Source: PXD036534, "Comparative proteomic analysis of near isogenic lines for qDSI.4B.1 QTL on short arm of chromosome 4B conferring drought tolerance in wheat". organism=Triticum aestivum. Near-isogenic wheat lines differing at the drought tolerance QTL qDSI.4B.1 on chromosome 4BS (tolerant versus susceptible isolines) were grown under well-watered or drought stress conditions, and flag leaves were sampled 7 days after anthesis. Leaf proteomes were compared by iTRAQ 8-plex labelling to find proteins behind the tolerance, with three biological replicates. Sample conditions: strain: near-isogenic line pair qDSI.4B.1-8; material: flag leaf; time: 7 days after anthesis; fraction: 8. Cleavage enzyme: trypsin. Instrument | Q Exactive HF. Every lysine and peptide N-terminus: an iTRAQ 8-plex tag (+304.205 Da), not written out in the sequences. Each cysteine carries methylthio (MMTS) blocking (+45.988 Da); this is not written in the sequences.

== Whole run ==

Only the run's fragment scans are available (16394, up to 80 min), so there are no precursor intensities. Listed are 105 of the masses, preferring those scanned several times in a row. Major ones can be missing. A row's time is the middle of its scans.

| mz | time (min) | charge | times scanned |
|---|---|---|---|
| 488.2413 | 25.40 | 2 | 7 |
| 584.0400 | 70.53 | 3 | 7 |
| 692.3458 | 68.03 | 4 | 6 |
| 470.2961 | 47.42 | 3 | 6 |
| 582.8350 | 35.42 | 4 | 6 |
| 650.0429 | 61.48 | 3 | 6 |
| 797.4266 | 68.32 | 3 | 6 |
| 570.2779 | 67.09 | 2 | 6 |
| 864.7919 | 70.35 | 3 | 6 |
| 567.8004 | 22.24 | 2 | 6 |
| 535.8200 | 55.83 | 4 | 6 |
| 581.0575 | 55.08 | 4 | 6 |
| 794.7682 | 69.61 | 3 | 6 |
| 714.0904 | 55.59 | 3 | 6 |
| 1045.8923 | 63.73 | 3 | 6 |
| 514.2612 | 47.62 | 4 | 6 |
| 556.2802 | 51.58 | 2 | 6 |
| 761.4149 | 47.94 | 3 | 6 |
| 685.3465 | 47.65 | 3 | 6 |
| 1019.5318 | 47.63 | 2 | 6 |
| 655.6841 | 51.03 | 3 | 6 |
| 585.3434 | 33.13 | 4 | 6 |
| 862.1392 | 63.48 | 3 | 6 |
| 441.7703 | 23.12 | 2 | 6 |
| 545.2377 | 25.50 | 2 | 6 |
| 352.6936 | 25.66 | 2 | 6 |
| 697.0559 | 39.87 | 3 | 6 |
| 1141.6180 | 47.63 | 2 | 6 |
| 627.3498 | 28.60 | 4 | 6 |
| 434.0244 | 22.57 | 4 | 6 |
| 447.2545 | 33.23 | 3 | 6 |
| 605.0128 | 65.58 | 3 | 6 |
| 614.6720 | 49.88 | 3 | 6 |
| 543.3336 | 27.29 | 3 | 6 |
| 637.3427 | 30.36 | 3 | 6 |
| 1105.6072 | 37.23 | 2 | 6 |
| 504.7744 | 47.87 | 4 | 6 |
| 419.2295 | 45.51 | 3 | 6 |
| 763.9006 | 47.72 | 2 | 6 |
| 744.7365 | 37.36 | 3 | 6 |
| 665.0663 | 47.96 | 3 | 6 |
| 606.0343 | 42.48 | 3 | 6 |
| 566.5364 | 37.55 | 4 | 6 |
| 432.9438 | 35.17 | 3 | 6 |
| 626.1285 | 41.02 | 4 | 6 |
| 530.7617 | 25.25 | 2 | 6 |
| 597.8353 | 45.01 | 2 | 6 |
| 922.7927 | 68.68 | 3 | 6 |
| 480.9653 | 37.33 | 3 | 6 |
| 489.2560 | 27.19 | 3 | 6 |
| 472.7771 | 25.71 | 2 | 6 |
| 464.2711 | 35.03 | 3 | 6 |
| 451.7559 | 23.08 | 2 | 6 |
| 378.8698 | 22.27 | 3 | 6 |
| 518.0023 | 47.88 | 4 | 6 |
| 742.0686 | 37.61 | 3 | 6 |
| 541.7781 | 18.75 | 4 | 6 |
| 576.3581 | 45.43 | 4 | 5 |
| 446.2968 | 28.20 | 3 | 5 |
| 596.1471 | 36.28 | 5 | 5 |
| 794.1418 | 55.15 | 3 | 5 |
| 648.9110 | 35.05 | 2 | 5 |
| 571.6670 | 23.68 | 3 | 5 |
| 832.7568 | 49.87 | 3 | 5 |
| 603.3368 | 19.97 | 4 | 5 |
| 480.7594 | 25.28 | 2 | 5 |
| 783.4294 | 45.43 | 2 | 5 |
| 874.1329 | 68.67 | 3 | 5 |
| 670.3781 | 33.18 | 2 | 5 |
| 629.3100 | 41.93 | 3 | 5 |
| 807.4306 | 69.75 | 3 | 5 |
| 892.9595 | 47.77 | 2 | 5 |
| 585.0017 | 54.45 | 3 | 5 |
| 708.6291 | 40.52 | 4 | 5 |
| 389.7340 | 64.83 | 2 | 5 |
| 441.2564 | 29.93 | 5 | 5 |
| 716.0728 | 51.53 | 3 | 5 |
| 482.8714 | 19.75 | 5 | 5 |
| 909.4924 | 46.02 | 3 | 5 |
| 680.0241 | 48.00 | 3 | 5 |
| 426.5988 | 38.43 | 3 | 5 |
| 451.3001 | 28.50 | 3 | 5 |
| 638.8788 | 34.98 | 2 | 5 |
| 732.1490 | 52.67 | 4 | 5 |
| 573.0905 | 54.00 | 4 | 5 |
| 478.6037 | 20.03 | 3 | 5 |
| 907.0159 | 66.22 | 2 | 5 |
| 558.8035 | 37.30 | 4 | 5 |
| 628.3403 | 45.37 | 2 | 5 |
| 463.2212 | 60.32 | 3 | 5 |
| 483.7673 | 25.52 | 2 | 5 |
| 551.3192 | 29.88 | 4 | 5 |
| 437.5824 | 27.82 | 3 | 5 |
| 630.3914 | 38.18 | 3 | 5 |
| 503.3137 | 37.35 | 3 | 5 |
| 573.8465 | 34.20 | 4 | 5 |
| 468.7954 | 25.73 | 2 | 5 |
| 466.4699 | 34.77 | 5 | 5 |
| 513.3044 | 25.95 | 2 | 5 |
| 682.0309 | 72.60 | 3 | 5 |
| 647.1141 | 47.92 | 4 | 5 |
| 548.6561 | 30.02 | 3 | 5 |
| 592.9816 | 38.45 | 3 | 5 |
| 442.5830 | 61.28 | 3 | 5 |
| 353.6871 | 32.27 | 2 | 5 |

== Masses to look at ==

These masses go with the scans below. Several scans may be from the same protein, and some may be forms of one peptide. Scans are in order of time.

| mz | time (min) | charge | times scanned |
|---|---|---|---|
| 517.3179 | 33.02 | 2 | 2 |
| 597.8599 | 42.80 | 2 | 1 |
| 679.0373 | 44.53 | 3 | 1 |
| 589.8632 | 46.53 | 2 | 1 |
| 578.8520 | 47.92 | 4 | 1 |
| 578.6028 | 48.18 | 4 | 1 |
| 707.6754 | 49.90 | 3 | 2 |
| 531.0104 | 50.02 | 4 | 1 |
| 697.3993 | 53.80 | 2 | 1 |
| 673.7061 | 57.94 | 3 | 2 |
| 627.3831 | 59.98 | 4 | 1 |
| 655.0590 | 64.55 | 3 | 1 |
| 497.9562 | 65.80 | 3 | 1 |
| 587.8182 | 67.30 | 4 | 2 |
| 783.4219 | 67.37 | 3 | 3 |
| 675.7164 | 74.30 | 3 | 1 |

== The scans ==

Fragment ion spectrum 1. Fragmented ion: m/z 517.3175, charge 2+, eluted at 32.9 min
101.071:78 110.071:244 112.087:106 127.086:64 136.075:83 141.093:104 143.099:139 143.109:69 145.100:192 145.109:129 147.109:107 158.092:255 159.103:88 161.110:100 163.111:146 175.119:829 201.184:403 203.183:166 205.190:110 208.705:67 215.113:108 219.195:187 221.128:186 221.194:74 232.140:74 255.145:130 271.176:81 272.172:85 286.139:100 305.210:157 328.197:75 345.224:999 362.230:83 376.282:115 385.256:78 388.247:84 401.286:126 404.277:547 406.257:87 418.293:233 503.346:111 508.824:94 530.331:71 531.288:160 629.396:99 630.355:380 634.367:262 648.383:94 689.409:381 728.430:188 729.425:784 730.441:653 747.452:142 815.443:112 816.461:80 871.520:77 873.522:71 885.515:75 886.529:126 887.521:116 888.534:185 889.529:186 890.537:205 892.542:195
What each peak is:
m/z 112.087: imm. R-NH3
m/z 158.092: y1-NH3
m/z 175.119: y1
m/z 215.113: y2-NH3
m/z 232.140: y2
m/z 286.139: int VAD
m/z 305.210: whole tag
m/z 328.197: y3-NH3
m/z 345.224: y3
m/z 376.282: a1
m/z 404.277: b1
m/z 503.346: b2
m/z 531.288: y5
m/z 630.355: y6
m/z 689.409: b4
First choice: VVADLGR
Confidence: probable, 95%
From: Pyridoxal phosphate homeostasis protein (CFC21_005841, A0A9R1DAG7)

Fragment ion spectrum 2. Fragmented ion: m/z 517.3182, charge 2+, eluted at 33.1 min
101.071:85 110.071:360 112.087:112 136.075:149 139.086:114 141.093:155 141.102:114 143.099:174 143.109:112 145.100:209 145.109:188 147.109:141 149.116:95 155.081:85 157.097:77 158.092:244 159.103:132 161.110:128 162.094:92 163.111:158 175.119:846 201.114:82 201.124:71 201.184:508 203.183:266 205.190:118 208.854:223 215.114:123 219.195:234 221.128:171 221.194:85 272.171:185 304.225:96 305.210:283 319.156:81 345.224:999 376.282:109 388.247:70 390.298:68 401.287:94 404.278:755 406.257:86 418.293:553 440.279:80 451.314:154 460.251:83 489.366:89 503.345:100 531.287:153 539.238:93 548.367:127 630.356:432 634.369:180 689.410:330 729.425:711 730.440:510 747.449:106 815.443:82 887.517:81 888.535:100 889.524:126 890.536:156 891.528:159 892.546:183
Same precursor as scan 1 and at about the same time. The peaks in common include that scan's b1, b2, b4, y1, y3, y5 and y6.
What each peak is:
m/z 112.087: imm. R-NH3
m/z 158.092: y1-NH3
m/z 175.119: y1
m/z 215.114: y2-NH3
m/z 305.210: whole tag
m/z 345.224: y3
m/z 376.282: a1
m/z 404.278: b1
m/z 460.251: y4
m/z 503.345: b2
m/z 531.287: y5
m/z 630.356: y6
m/z 689.410: b4
First choice: VVADLGR
Confidence: confident, 98%
From: Pyridoxal phosphate homeostasis protein (CFC21_005841, A0A9R1DAG7)

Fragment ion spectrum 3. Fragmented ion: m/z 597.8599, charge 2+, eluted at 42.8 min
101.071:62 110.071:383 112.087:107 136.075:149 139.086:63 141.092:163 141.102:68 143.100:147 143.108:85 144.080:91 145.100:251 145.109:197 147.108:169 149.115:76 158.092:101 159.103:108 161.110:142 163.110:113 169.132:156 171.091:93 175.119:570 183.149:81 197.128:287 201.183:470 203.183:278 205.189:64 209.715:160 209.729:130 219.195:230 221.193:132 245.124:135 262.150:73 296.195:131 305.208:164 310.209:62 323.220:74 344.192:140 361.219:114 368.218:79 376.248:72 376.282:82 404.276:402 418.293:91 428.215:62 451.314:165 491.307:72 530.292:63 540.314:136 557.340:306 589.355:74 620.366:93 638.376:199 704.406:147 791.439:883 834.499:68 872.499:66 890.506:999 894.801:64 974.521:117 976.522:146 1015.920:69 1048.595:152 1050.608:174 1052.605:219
What each peak is:
m/z 112.087: imm. R-NH3
m/z 158.092: y1-NH3
m/z 175.119: y1
m/z 245.124: y2-NH3
m/z 262.150: y2
m/z 296.195: int PVV
m/z 344.192: y3-NH3
m/z 361.219: y3
m/z 376.282: a1
m/z 404.276: b1
m/z 491.307: b2
m/z 540.314: y5-NH3
m/z 557.340: y5
m/z 620.366: b3-H2O
m/z 638.376: b3
m/z 704.406: y6
m/z 791.439: y7
m/z 834.499: b5
First choice: VSFPVVSR
Confidence: confident, 99%
From: C3HC-type domain-containing protein (LOC123070073, A0A9R1FK13)

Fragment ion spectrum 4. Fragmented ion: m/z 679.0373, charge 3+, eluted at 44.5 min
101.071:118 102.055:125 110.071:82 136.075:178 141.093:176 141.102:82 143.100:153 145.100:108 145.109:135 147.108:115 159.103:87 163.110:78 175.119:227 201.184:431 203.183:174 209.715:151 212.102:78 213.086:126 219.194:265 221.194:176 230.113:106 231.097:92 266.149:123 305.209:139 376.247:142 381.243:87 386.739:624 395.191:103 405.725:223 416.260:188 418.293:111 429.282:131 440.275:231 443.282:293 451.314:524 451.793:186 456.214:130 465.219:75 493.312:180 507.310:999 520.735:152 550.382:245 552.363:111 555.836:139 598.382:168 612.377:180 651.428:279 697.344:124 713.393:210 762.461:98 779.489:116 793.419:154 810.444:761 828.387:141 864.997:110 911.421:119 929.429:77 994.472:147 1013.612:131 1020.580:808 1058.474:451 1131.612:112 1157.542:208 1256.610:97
What each peak is:
m/z 101.071: imm. Q
m/z 102.055: imm. E
m/z 305.209: whole tag
m/z 376.247: b1
m/z 381.243: y4-H2O++
m/z 451.314: y1
m/z 550.382: y2
m/z 651.428: y3
m/z 697.344: b4
m/z 713.393: y10++
m/z 762.461: y4-NH3
m/z 779.489: y4
m/z 828.387: b5
m/z 911.421: b6-H2O
m/z 929.429: b6
m/z 994.472: b7-CH4SO
m/z 1058.474: b7
m/z 1157.542: b8
m/z 1256.610: b9
First choice: AM[+15.9949]SSMTEVVQTVK
Confidence: confident, 98%
From: non-specific serine/threonine protein kinase (CAMPLR22A2D_LOCUS2688, A0A9R1ETJ5)

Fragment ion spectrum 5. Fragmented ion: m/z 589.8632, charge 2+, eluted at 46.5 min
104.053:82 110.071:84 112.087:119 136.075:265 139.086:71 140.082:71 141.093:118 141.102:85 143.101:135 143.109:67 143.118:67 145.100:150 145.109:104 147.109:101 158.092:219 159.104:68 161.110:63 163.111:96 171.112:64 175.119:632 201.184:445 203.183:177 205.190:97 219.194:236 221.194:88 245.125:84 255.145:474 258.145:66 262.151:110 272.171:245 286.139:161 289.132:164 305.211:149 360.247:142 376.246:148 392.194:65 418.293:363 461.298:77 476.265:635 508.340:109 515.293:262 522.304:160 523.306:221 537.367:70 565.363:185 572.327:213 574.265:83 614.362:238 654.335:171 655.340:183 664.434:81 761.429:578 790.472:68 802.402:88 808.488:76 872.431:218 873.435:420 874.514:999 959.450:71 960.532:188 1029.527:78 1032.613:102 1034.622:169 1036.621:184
What each peak is:
m/z 112.087: imm. R-NH3
m/z 158.092: y1-NH3
m/z 175.119: y1
m/z 255.145: y2-NH3
m/z 272.171: y2
m/z 305.211: whole tag
m/z 418.293: b1
m/z 515.293: y5
m/z 537.367: a2
m/z 565.363: b2
m/z 614.362: y6
m/z 664.434: b3
m/z 761.429: y7
m/z 790.472: b5-H2O
m/z 808.488: b5
First choice: LFVGSVPR
Confidence: confident, 99%
From: Flowering time control protein FCA (A0A3B6KF76)

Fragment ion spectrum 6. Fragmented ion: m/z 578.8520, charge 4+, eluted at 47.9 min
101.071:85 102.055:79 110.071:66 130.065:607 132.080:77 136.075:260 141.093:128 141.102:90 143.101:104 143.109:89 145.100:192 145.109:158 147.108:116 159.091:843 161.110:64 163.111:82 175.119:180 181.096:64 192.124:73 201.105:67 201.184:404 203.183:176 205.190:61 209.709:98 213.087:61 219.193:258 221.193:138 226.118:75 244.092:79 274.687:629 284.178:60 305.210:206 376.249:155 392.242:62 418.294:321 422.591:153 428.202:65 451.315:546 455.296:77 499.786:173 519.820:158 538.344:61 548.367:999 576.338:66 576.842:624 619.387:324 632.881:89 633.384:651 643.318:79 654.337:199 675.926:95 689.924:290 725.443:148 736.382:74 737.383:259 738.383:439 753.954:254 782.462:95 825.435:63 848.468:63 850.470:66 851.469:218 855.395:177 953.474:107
What each peak is:
m/z 102.055: imm. E
m/z 159.091: imm. W
m/z 244.092: int EN
m/z 274.687: y2++
m/z 305.210: whole tag
m/z 376.249: b1
m/z 451.315: y1
m/z 455.296: b3++
m/z 519.820: b4++
m/z 548.367: y2
m/z 576.842: b5++
m/z 633.384: b6++
m/z 689.924: b7++
m/z 725.443: b8++
m/z 753.954: b9++
First choice: ATKENLIAGWAPK isolated at M+1
Confidence: confident, 99%
From: Dehydroascorbate reductase (A0A3B5XVD9)

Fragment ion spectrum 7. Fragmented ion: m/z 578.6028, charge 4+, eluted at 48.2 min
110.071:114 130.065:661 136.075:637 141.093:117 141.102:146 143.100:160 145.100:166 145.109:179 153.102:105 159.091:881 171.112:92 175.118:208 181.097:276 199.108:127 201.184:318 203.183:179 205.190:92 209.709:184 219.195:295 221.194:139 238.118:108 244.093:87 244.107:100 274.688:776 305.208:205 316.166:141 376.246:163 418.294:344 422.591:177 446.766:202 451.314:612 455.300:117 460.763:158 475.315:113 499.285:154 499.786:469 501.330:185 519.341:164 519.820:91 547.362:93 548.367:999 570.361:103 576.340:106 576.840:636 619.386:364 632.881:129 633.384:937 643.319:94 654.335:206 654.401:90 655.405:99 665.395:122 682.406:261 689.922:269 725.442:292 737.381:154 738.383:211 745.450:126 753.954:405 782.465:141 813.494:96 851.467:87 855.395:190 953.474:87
What each peak is:
m/z 159.091: imm. W
m/z 244.093: int EN
m/z 244.107: int GW
m/z 274.688: y2++
m/z 305.208: whole tag
m/z 376.246: b1
m/z 451.314: y1
m/z 455.300: b3++
m/z 519.820: b4++
m/z 548.367: y2
m/z 576.840: b5++
m/z 633.384: b6++
m/z 689.922: b7++
m/z 725.442: b8++
m/z 753.954: b9++
First choice: ATKENLIAGWAPK
Confidence: confident, 99%
From: Dehydroascorbate reductase (A0A3B5XVD9)

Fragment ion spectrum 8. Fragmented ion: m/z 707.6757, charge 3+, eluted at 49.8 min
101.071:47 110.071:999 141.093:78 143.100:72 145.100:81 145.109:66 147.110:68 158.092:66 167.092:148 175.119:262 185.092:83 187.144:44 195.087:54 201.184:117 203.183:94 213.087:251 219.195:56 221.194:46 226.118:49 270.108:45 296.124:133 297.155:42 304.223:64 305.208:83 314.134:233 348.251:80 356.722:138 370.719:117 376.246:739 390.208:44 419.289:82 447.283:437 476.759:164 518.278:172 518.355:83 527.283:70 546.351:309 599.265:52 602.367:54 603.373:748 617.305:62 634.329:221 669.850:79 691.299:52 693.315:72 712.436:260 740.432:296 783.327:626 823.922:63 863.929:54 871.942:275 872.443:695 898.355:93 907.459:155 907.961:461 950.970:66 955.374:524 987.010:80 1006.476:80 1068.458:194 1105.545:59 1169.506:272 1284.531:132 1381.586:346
What each peak is:
m/z 101.071: imm. Q
m/z 110.071: imm. H
m/z 158.092: y1-NH3
m/z 167.092: int GH-CO
m/z 175.119: y1
m/z 185.092: int PD-CO
m/z 195.087: int GH
m/z 213.087: int PD
m/z 296.124: int PDT-H2O
m/z 314.134: int PDT
m/z 348.251: a1
m/z 370.719: b5++
m/z 376.246: b1
m/z 390.208: y3
m/z 419.289: a2
m/z 447.283: b2
m/z 476.759: b7++
m/z 518.278: b8-H2O++
m/z 518.355: a3
m/z 527.283: b8++
m/z 546.351: b3
m/z 599.265: int PDTLGD
m/z 603.373: b4
m/z 617.305: y5-NH3
m/z 634.329: y5
m/z 669.850: b11++
m/z 691.299: y12++
m/z 712.436: a5
m/z 740.432: b5
m/z 783.327: y6
m/z 898.355: y7
m/z 955.374: y8
m/z 1068.458: y9
m/z 1169.506: y10
m/z 1284.531: y11
m/z 1381.586: y12
First choice: AAVGHPDTLGDCPFSQR
Confidence: confident, 99%
From: Dehydroascorbate reductase (A0A3B5XVD9)

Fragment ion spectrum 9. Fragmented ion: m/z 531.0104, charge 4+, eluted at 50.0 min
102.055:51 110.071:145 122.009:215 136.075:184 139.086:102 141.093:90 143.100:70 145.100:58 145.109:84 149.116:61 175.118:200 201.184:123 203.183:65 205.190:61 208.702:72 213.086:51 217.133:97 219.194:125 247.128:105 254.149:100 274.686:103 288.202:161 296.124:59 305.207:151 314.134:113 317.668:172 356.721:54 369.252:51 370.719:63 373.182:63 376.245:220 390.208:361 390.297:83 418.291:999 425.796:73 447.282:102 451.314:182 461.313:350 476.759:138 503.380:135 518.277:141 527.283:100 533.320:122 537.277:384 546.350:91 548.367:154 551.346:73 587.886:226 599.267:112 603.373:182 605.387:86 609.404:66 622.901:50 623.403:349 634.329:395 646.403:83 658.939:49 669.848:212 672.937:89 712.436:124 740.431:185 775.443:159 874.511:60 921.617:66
Same neutral mass as scan 8, at another charge and at about the same time. The peaks in common include scan 8's b5, b5++, b7++, b8++, b11++, y1, y3 and y5.
What each peak is:
m/z 110.071: imm. H
m/z 175.118: y1
m/z 296.124: int PDT-H2O
m/z 314.134: int PDT
m/z 317.668: y5++
m/z 370.719: b5++
m/z 373.182: y3-NH3
m/z 376.245: b1
m/z 390.208: y3
m/z 447.282: b2
m/z 476.759: b7++
m/z 518.277: b8-H2O++
m/z 527.283: b8++
m/z 537.277: y4
m/z 546.350: b3
m/z 599.267: int PDTLGD
m/z 603.373: b4
m/z 634.329: y5
m/z 669.848: b11++
m/z 712.436: a5
m/z 740.431: b5
First choice: AAVGHPDTLGDCPFSQR
Confidence: confident, 99%
From: Dehydroascorbate reductase (A0A3B5XVD9)
Likely co-fragmented peptide: EVIEVLGPK, 3+, precursor 531.33. Ions: y1 451.314, b2 533.320, y2 548.367, y3 605.387, b3 646.403, b4 775.443, b5 874.511

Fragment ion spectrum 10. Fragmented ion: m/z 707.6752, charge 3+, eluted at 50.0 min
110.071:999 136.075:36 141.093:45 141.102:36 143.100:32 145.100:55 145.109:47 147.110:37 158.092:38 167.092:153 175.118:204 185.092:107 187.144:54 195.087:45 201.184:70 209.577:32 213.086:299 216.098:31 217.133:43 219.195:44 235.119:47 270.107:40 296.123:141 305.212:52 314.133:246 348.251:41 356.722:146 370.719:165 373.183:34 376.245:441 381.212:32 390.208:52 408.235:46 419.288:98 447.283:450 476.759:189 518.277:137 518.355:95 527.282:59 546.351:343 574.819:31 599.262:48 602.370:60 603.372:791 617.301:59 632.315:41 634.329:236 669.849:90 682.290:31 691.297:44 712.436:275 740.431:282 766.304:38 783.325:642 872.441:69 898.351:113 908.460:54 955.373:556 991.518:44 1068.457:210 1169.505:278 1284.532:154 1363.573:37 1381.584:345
Same precursor as scan 8 and at about the same time. Recurring here: scan 8's y6, y7, y8, y9, y10, y11, y12 and y12++.
What each peak is:
m/z 110.071: imm. H
m/z 158.092: y1-NH3
m/z 167.092: int GH-CO
m/z 175.118: y1
m/z 185.092: int PD-CO
m/z 195.087: int GH
m/z 213.086: int PD
m/z 216.098: int SQ
m/z 235.119: int HP
m/z 296.123: int PDT-H2O
m/z 305.212: whole tag
m/z 314.133: int PDT
m/z 348.251: a1
m/z 370.719: b5++
m/z 373.183: y3-NH3
m/z 376.245: b1
m/z 390.208: y3
m/z 419.288: a2
m/z 447.283: b2
m/z 476.759: b7++
m/z 518.277: b8-H2O++
m/z 518.355: a3
m/z 527.282: b8++
m/z 546.351: b3
m/z 574.819: b9-H2O++
m/z 599.262: int PDTLGD
m/z 603.372: b4
m/z 617.301: y5-NH3
m/z 634.329: y5
m/z 669.849: b11++
m/z 682.290: y12-H2O++
m/z 691.297: y12++
m/z 712.436: a5
m/z 740.431: b5
m/z 766.304: y6-NH3
m/z 783.325: y6
m/z 898.351: y7
m/z 955.373: y8
m/z 1068.457: y9
m/z 1169.505: y10
m/z 1284.532: y11
m/z 1363.573: y12-H2O
m/z 1381.584: y12
First choice: AAVGHPDTLGDCPFSQR
Confidence: confident, 99%
From: Dehydroascorbate reductase (A0A3B5XVD9)

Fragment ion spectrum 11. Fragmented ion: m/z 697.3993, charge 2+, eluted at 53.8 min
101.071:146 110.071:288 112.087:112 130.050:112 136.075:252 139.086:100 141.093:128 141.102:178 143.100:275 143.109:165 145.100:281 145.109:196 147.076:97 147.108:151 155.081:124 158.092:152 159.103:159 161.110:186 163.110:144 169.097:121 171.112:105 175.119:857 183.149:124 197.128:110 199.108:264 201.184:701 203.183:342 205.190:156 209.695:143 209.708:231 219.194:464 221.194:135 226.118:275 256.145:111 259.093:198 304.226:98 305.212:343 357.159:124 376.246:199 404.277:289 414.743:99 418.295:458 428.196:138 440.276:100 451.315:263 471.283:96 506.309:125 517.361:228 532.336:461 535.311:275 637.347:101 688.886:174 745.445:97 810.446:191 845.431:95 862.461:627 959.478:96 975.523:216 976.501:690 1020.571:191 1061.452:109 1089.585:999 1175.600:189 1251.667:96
What each peak is:
m/z 101.071: imm. Q
m/z 112.087: imm. R-NH3
m/z 158.092: y1-NH3
m/z 175.119: y1
m/z 305.212: whole tag
m/z 357.159: int PQM
m/z 418.295: b1
m/z 428.196: int PQMA
m/z 506.309: y4
m/z 532.336: b2
m/z 637.347: y5
m/z 688.886: precursor-NH3++
m/z 845.431: y7-NH3
m/z 862.461: y7
m/z 959.478: y8-NH3
m/z 976.501: y8
First choice: LNPQMAFIR
Confidence: confident, 98%
From: SCP2 domain-containing protein (LOC123128587, W5GWI9)

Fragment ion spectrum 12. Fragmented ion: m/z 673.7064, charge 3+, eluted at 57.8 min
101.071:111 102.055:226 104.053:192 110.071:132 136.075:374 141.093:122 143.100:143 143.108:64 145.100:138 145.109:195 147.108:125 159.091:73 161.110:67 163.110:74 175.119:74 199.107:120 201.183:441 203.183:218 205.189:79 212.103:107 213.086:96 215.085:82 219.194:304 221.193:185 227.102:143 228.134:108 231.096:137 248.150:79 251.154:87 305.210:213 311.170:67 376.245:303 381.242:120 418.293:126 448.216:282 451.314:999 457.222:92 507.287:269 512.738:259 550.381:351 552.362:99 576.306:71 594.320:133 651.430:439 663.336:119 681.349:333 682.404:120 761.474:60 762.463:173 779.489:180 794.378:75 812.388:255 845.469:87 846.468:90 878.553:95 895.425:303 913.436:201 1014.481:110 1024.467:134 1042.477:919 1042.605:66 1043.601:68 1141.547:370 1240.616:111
Against scan 4, the neutral mass is about 15.99 Da lighter. Shared peaks include that scan's b1, y1, y2, y3 and y4. Moved by the same mass: scan 4's b4 to 681.349, b5 to 812.388, b6 to 913.436, b7 to 1042.477, b8 to 1141.547.
What each peak is:
m/z 101.071: imm. Q
m/z 102.055: imm. E
m/z 104.053: imm. M
m/z 213.086: int TE-H2O
m/z 228.134: int VQ
m/z 231.096: int TE
m/z 305.210: whole tag
m/z 376.245: b1
m/z 381.242: y4-H2O++
m/z 451.314: y1
m/z 507.287: b2
m/z 550.381: y2
m/z 576.306: b3-H2O
m/z 594.320: b3
m/z 651.430: y3
m/z 663.336: b4-H2O
m/z 681.349: b4
m/z 761.474: y4-H2O
m/z 762.463: y4-NH3
m/z 779.489: y4
m/z 794.378: b5-H2O
m/z 812.388: b5
m/z 878.553: y5
m/z 895.425: b6-H2O
m/z 913.436: b6
m/z 1014.481: a7
m/z 1024.467: b7-H2O
m/z 1042.477: b7
m/z 1141.547: b8
m/z 1240.616: b9
First choice: AMSSMTEVVQTVK
Confidence: confident, 99%
From: non-specific serine/threonine protein kinase (CAMPLR22A2D_LOCUS2688, A0A9R1ETJ5)

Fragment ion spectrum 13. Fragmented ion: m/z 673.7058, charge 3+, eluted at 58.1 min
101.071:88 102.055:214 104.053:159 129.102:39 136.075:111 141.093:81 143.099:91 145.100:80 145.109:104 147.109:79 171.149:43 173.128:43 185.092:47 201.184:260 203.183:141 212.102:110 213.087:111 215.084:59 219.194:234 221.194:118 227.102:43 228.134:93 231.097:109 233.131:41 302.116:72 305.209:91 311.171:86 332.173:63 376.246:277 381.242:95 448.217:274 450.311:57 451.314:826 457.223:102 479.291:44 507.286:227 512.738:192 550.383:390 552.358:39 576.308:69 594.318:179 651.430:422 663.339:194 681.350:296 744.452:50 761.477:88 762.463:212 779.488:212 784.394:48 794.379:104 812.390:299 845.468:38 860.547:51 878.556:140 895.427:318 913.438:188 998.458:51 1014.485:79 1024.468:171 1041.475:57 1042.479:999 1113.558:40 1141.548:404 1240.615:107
Same precursor as scan 12 and at about the same time. Recurring here: scan 12's b7, b8, b9, y1, y2, y3, y4 and y5.
What each peak is:
m/z 101.071: imm. Q
m/z 102.055: imm. E
m/z 104.053: imm. M
m/z 213.087: int TE-H2O
m/z 228.134: int VQ
m/z 231.097: int TE
m/z 305.209: whole tag
m/z 376.246: b1
m/z 381.242: y4-H2O++
m/z 451.314: y1
m/z 479.291: a2
m/z 507.286: b2
m/z 550.383: y2
m/z 576.308: b3-H2O
m/z 594.318: b3
m/z 651.430: y3
m/z 663.339: b4-H2O
m/z 681.350: b4
m/z 761.477: y4-H2O
m/z 762.463: y4-NH3
m/z 779.488: y4
m/z 784.394: a5
m/z 794.379: b5-H2O
m/z 812.390: b5
m/z 860.547: y5-H2O
m/z 878.556: y5
m/z 895.427: b6-H2O
m/z 913.438: b6
m/z 1014.485: a7
m/z 1024.468: b7-H2O
m/z 1042.479: b7
m/z 1113.558: a8
m/z 1141.548: b8
m/z 1240.615: b9
First choice: AMSSMTEVVQTVK
Confidence: confident, 99%
From: non-specific serine/threonine protein kinase (CAMPLR22A2D_LOCUS2688, A0A9R1ETJ5)

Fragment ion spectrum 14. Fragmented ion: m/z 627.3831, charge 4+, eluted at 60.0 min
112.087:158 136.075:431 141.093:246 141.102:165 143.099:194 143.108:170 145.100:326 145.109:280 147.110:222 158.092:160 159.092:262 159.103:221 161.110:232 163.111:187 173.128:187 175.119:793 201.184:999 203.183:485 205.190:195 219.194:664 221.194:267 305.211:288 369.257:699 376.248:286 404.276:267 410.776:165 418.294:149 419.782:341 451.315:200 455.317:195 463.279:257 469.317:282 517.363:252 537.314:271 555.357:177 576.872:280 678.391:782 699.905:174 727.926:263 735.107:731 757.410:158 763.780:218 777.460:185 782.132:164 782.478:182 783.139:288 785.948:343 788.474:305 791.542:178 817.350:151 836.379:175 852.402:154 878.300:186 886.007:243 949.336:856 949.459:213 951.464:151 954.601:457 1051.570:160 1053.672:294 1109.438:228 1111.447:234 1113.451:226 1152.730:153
What each peak is: -
First choice: not identified

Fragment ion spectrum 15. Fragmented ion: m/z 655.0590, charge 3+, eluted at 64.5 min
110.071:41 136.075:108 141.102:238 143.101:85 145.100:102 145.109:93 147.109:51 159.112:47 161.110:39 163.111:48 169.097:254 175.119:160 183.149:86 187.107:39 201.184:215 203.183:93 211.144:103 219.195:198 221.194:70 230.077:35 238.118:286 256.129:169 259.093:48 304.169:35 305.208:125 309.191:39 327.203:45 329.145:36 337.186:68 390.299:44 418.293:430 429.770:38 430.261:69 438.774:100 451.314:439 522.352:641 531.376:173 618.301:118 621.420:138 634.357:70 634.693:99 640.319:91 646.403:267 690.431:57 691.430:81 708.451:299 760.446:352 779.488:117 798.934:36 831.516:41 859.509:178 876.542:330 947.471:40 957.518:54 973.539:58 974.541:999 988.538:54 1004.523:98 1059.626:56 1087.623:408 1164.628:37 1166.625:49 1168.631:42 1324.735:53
What each peak is:
m/z 141.102: int PA-CO
m/z 159.112: int SV-CO
m/z 169.097: int PA
m/z 183.149: int LP-CO
m/z 187.107: int SV
m/z 211.144: int LP
m/z 230.077: int DN
m/z 238.118: int PAS-H2O
m/z 256.129: int PAS
m/z 305.208: whole tag
m/z 329.145: int DNV
m/z 390.299: a1
m/z 418.293: b1
m/z 429.770: y6-H2O++
m/z 430.261: y6-NH3++
m/z 438.774: y6++
m/z 451.314: y1
m/z 522.352: y2
m/z 531.376: b2
m/z 621.420: y3
m/z 646.403: b3
m/z 691.430: y4-NH3
m/z 708.451: y4
m/z 760.446: b4
m/z 779.488: y5
m/z 831.516: a5
m/z 859.509: b5
m/z 876.542: y6
m/z 957.518: b6-NH3
m/z 974.541: b6
m/z 1059.626: a7
m/z 1087.623: b7
m/z 1324.735: b10-H2O
First choice: ILDNVDLPASVAK
Confidence: confident, 99%
From: Alpha-1,4 glucan phosphorylase (Pho1, A0A3B6LS68)

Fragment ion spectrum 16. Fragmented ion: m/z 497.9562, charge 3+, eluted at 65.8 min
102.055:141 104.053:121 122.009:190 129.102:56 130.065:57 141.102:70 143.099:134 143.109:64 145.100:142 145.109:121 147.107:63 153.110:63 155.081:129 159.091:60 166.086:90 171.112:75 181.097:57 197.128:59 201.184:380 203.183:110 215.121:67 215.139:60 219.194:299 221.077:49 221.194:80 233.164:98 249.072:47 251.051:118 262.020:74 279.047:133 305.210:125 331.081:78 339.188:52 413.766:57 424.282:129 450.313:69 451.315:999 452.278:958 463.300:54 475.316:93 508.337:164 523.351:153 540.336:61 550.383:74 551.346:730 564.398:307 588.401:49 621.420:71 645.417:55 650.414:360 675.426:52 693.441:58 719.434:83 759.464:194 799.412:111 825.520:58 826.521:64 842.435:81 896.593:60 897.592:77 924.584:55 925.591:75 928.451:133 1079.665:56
What each peak is:
m/z 102.055: imm. E
m/z 221.077: int VC-CO
m/z 249.072: int VC
m/z 251.051: int CE-CO
m/z 279.047: int CE
m/z 305.210: whole tag
m/z 424.282: a1
m/z 451.315: y1
m/z 452.278: b1
m/z 523.351: a2
m/z 551.346: b2
m/z 564.398: y2
m/z 650.414: b3
m/z 675.426: y3-H2O
m/z 693.441: y3
m/z 799.412: b4
m/z 842.435: y4
m/z 928.451: b5
First choice: FVVCEIK
Confidence: confident, 99%
From: CS domain-containing protein (CFC21_101936, A0A9R1M4B0)

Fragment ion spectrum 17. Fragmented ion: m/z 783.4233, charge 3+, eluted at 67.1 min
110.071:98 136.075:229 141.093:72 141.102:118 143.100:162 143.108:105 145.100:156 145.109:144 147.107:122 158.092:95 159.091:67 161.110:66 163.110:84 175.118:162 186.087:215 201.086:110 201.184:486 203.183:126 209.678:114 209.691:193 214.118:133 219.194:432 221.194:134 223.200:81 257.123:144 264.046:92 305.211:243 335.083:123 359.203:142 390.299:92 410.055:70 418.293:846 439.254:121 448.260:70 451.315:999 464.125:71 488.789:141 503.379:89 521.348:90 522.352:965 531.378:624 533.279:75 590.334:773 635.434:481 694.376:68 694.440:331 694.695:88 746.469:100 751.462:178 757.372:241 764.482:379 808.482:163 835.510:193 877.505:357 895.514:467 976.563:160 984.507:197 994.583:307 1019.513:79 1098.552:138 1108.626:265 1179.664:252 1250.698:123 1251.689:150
What each peak is:
m/z 136.075: imm. Y
m/z 158.092: int NA-CO
m/z 186.087: int NA
m/z 201.086: int AE
m/z 214.118: int VN
m/z 257.123: int NAA
m/z 264.046: int NC
m/z 305.211: whole tag
m/z 335.083: int ANC
m/z 390.299: a1
m/z 418.293: b1
m/z 451.315: y1
m/z 464.125: int NCAE
m/z 503.379: a2
m/z 522.352: y2
m/z 531.378: b2
m/z 635.434: y3
m/z 694.440: b3
m/z 746.469: y4-H2O
m/z 751.462: b4
m/z 764.482: y4
m/z 808.482: b5
m/z 835.510: y5
m/z 877.505: b6-H2O
m/z 895.514: b6
m/z 976.563: b7-H2O
m/z 984.507: y6
m/z 994.583: b7
m/z 1098.552: y7
m/z 1108.626: b8
m/z 1179.664: b9
m/z 1250.698: b10
First choice: IIYGGSVNAANCAELAK
Confidence: confident, 99%
From: Triosephosphate isomerase, chloroplastic (LOC123104574, A0A3B6KN33)

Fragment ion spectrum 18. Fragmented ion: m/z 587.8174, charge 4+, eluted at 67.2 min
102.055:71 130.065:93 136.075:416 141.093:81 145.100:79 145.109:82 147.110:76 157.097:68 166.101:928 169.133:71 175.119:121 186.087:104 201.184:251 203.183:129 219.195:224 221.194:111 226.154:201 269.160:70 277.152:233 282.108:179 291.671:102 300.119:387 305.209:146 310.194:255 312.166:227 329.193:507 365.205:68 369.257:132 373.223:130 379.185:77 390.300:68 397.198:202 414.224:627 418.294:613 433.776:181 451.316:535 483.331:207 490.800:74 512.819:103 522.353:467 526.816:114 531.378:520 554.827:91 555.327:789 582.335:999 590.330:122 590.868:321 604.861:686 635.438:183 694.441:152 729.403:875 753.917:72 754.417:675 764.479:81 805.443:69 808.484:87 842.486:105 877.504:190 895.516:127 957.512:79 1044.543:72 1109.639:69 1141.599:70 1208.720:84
Same neutral mass as scan 17, in a different charge state and at about the same time. Shared peaks include that scan's b2, b3, b5, b6, y1, y2, y3 and y4.
What each peak is:
m/z 102.055: imm. E
m/z 136.075: imm. Y
m/z 305.209: whole tag
m/z 390.300: a1
m/z 418.294: b1
m/z 451.316: y1
m/z 522.353: y2
m/z 531.378: b2
m/z 635.438: y3
m/z 694.441: b3
m/z 764.479: y4
m/z 808.484: b5
m/z 877.504: b6-H2O
m/z 895.516: b6
First choice: IIYGGSVNAANCAELAK
Confidence: confident, 99%
From: Triosephosphate isomerase, chloroplastic (LOC123104574, A0A3B6KN33)

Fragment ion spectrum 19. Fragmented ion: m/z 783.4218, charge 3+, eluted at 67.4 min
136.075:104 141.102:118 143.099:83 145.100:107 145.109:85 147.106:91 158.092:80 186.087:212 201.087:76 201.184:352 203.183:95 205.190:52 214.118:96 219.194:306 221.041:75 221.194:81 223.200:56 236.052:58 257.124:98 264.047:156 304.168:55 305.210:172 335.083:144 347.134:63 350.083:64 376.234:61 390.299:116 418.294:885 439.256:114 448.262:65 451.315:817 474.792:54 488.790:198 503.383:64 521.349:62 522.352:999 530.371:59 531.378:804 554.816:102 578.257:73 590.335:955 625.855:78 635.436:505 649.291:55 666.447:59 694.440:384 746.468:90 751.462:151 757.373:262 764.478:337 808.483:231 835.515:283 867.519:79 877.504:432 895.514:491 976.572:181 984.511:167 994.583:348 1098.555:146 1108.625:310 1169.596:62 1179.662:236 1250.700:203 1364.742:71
The same neutral mass as scan 18, at another charge and at about the same time. Recurring here: scan 18's b2, b3, b5, b6, y1, y2, y3 and y4.
What each peak is:
m/z 136.075: imm. Y
m/z 158.092: int NA-CO
m/z 186.087: int NA
m/z 201.087: int AE
m/z 214.118: int VN
m/z 221.041: int CA
m/z 236.052: int NC-CO
m/z 257.124: int NAA
m/z 264.047: int NC
m/z 305.210: whole tag
m/z 335.083: int ANC
m/z 350.083: int CAE
m/z 390.299: a1
m/z 418.294: b1
m/z 451.315: y1
m/z 503.383: a2
m/z 522.352: y2
m/z 531.378: b2
m/z 635.436: y3
m/z 666.447: a3
m/z 694.440: b3
m/z 746.468: y4-H2O
m/z 751.462: b4
m/z 764.478: y4
m/z 808.483: b5
m/z 835.515: y5
m/z 867.519: a6
m/z 877.504: b6-H2O
m/z 895.514: b6
m/z 976.572: b7-H2O
m/z 984.511: y6
m/z 994.583: b7
m/z 1098.555: y7
m/z 1108.625: b8
m/z 1169.596: y8
m/z 1179.662: b9
m/z 1250.700: b10
m/z 1364.742: b11
First choice: IIYGGSVNAANCAELAK
Confidence: confident, 99%
From: Triosephosphate isomerase, chloroplastic (LOC123104574, A0A3B6KN33)

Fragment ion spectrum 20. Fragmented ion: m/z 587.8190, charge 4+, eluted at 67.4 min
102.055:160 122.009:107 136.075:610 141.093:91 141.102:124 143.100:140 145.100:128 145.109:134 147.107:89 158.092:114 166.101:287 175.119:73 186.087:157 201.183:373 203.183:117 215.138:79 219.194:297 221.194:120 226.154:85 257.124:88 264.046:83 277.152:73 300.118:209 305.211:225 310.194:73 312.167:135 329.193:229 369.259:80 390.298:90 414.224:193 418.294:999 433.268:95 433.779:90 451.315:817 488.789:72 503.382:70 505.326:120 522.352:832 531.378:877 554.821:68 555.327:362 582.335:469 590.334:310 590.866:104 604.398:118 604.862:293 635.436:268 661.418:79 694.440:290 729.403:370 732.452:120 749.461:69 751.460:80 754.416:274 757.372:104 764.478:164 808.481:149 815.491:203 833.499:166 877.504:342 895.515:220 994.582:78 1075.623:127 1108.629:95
Same neutral mass as scan 17, at another charge and at about the same time. Shared peaks include that scan's b5, b6, b7, b8, y1, y2, y3 and y4.
What each peak is:
m/z 102.055: imm. E
m/z 136.075: imm. Y
m/z 158.092: int NA-CO
m/z 186.087: int NA
m/z 257.124: int NAA
m/z 264.046: int NC
m/z 277.152: int IY
m/z 305.211: whole tag
m/z 390.298: a1
m/z 418.294: b1
m/z 451.315: y1
m/z 503.382: a2
m/z 505.326: y2-NH3
m/z 522.352: y2
m/z 531.378: b2
m/z 635.436: y3
m/z 694.440: b3
m/z 751.460: b4
m/z 764.478: y4
m/z 808.481: b5
m/z 877.504: b6-H2O
m/z 895.515: b6
m/z 994.582: b7
m/z 1108.629: b8
First choice: IIYGGSVNAANCAELAK
Confidence: confident, 99%
From: Triosephosphate isomerase, chloroplastic (LOC123104574, A0A3B6KN33)

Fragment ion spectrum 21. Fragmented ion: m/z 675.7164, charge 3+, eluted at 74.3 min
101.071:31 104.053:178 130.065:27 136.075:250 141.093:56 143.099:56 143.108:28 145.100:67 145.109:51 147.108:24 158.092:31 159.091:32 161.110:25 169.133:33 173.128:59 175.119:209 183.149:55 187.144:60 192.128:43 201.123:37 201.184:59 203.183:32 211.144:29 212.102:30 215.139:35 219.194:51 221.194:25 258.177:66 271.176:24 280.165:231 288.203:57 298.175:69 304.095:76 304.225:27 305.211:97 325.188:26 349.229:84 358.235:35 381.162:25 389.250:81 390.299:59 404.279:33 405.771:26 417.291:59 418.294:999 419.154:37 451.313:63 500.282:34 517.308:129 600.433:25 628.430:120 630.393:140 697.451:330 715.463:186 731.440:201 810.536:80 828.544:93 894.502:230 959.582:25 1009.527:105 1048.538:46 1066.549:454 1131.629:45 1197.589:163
What each peak is:
m/z 101.071: imm. Q
m/z 104.053: imm. M
m/z 136.075: imm. Y
m/z 158.092: y1-NH3
m/z 173.128: int IS-CO
m/z 175.119: y1
m/z 183.149: int PI-CO
m/z 187.144: int TI-CO
m/z 201.123: int IS
m/z 211.144: int PI
m/z 215.139: int TI
m/z 271.176: y2-NH3
m/z 280.165: int PIS-H2O
m/z 288.203: y2
m/z 298.175: int PIS
m/z 304.095: int MGD
m/z 305.211: whole tag
m/z 389.250: y3
m/z 390.299: a1
m/z 418.294: b1
m/z 500.282: y4-NH3
m/z 517.308: y4
m/z 600.433: a3
m/z 628.430: b3
m/z 630.393: y5
m/z 697.451: b4-H2O
m/z 715.463: b4
m/z 731.440: y6
m/z 810.536: b5-H2O
m/z 828.544: b5
m/z 894.502: y7
m/z 959.582: b6
m/z 1009.527: y8
m/z 1048.538: y9-H2O
m/z 1066.549: y9
m/z 1131.629: b8
m/z 1197.589: y10
First choice: LPISIMGDYTIQTIR
Confidence: possible, 50%
Runners-up: LPLSIMGDYTIQTIR (possible, 50%)
The sequence fits with Ile and with Leu.
From: NAD(P)H-quinone oxidoreductase subunit I, chloroplastic (ndhI, P05312)

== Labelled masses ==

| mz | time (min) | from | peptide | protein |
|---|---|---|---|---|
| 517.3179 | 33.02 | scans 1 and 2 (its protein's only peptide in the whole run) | VVADLGR | Pyridoxal phosphate homeostasis protein (A0A9R1DAG7) (rests on one peptide) |
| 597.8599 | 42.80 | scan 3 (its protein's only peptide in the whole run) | VSFPVVSR | C3HC-type domain-containing protein (A0A9R1FK13) (rests on one peptide) |
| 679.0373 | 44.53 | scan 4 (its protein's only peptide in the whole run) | AM[+15.9949]SSMTEVVQTVK | non-specific serine/threonine protein kinase (A0A9R1ETJ5) (rests on one peptide) |
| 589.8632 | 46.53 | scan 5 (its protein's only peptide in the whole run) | LFVGSVPR | Flowering time control protein FCA (A0A3B6KF76) (rests on one peptide) |
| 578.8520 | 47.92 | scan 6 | ATKENLIAGWAPK isolated at M+1 | Dehydroascorbate reductase (A0A3B5XVD9) |
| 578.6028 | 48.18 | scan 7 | ATKENLIAGWAPK | Dehydroascorbate reductase (A0A3B5XVD9) |
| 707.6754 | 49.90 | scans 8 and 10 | AAVGHPDTLGDCPFSQR | Dehydroascorbate reductase (A0A3B5XVD9) |
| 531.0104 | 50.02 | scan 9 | AAVGHPDTLGDCPFSQR | Dehydroascorbate reductase (A0A3B5XVD9) |
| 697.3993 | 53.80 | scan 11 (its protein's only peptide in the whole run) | LNPQMAFIR | SCP2 domain-containing protein (W5GWI9) (rests on one peptide) |
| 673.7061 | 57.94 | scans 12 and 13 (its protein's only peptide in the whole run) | AMSSMTEVVQTVK | non-specific serine/threonine protein kinase (A0A9R1ETJ5) (rests on one peptide) |
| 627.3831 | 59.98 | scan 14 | unlabelled | - |
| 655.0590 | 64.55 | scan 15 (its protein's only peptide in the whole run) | ILDNVDLPASVAK | Pho1 (rests on one peptide) |
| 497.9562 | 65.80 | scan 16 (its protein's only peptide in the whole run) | FVVCEIK | CS domain-containing protein (A0A9R1M4B0) (rests on one peptide) |
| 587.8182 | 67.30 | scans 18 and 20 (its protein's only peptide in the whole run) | IIYGGSVNAANCAELAK | Triosephosphate isomerase, chloroplastic (A0A3B6KN33) (rests on one peptide) |
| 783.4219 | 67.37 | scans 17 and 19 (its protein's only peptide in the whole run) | IIYGGSVNAANCAELAK | Triosephosphate isomerase, chloroplastic (A0A3B6KN33) (rests on one peptide) |
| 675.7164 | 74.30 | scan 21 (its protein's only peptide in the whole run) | LPISIMGDYTIQTIR (I or L uncertain) | ndhI (rests on one peptide) |

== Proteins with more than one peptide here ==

- Scans 6, 7, 8, 9 and 10: 2 peptides of Dehydroascorbate reductase (A0A3B5XVD9). These scans cover residues 107-123 and 296-308 of its 311 residues.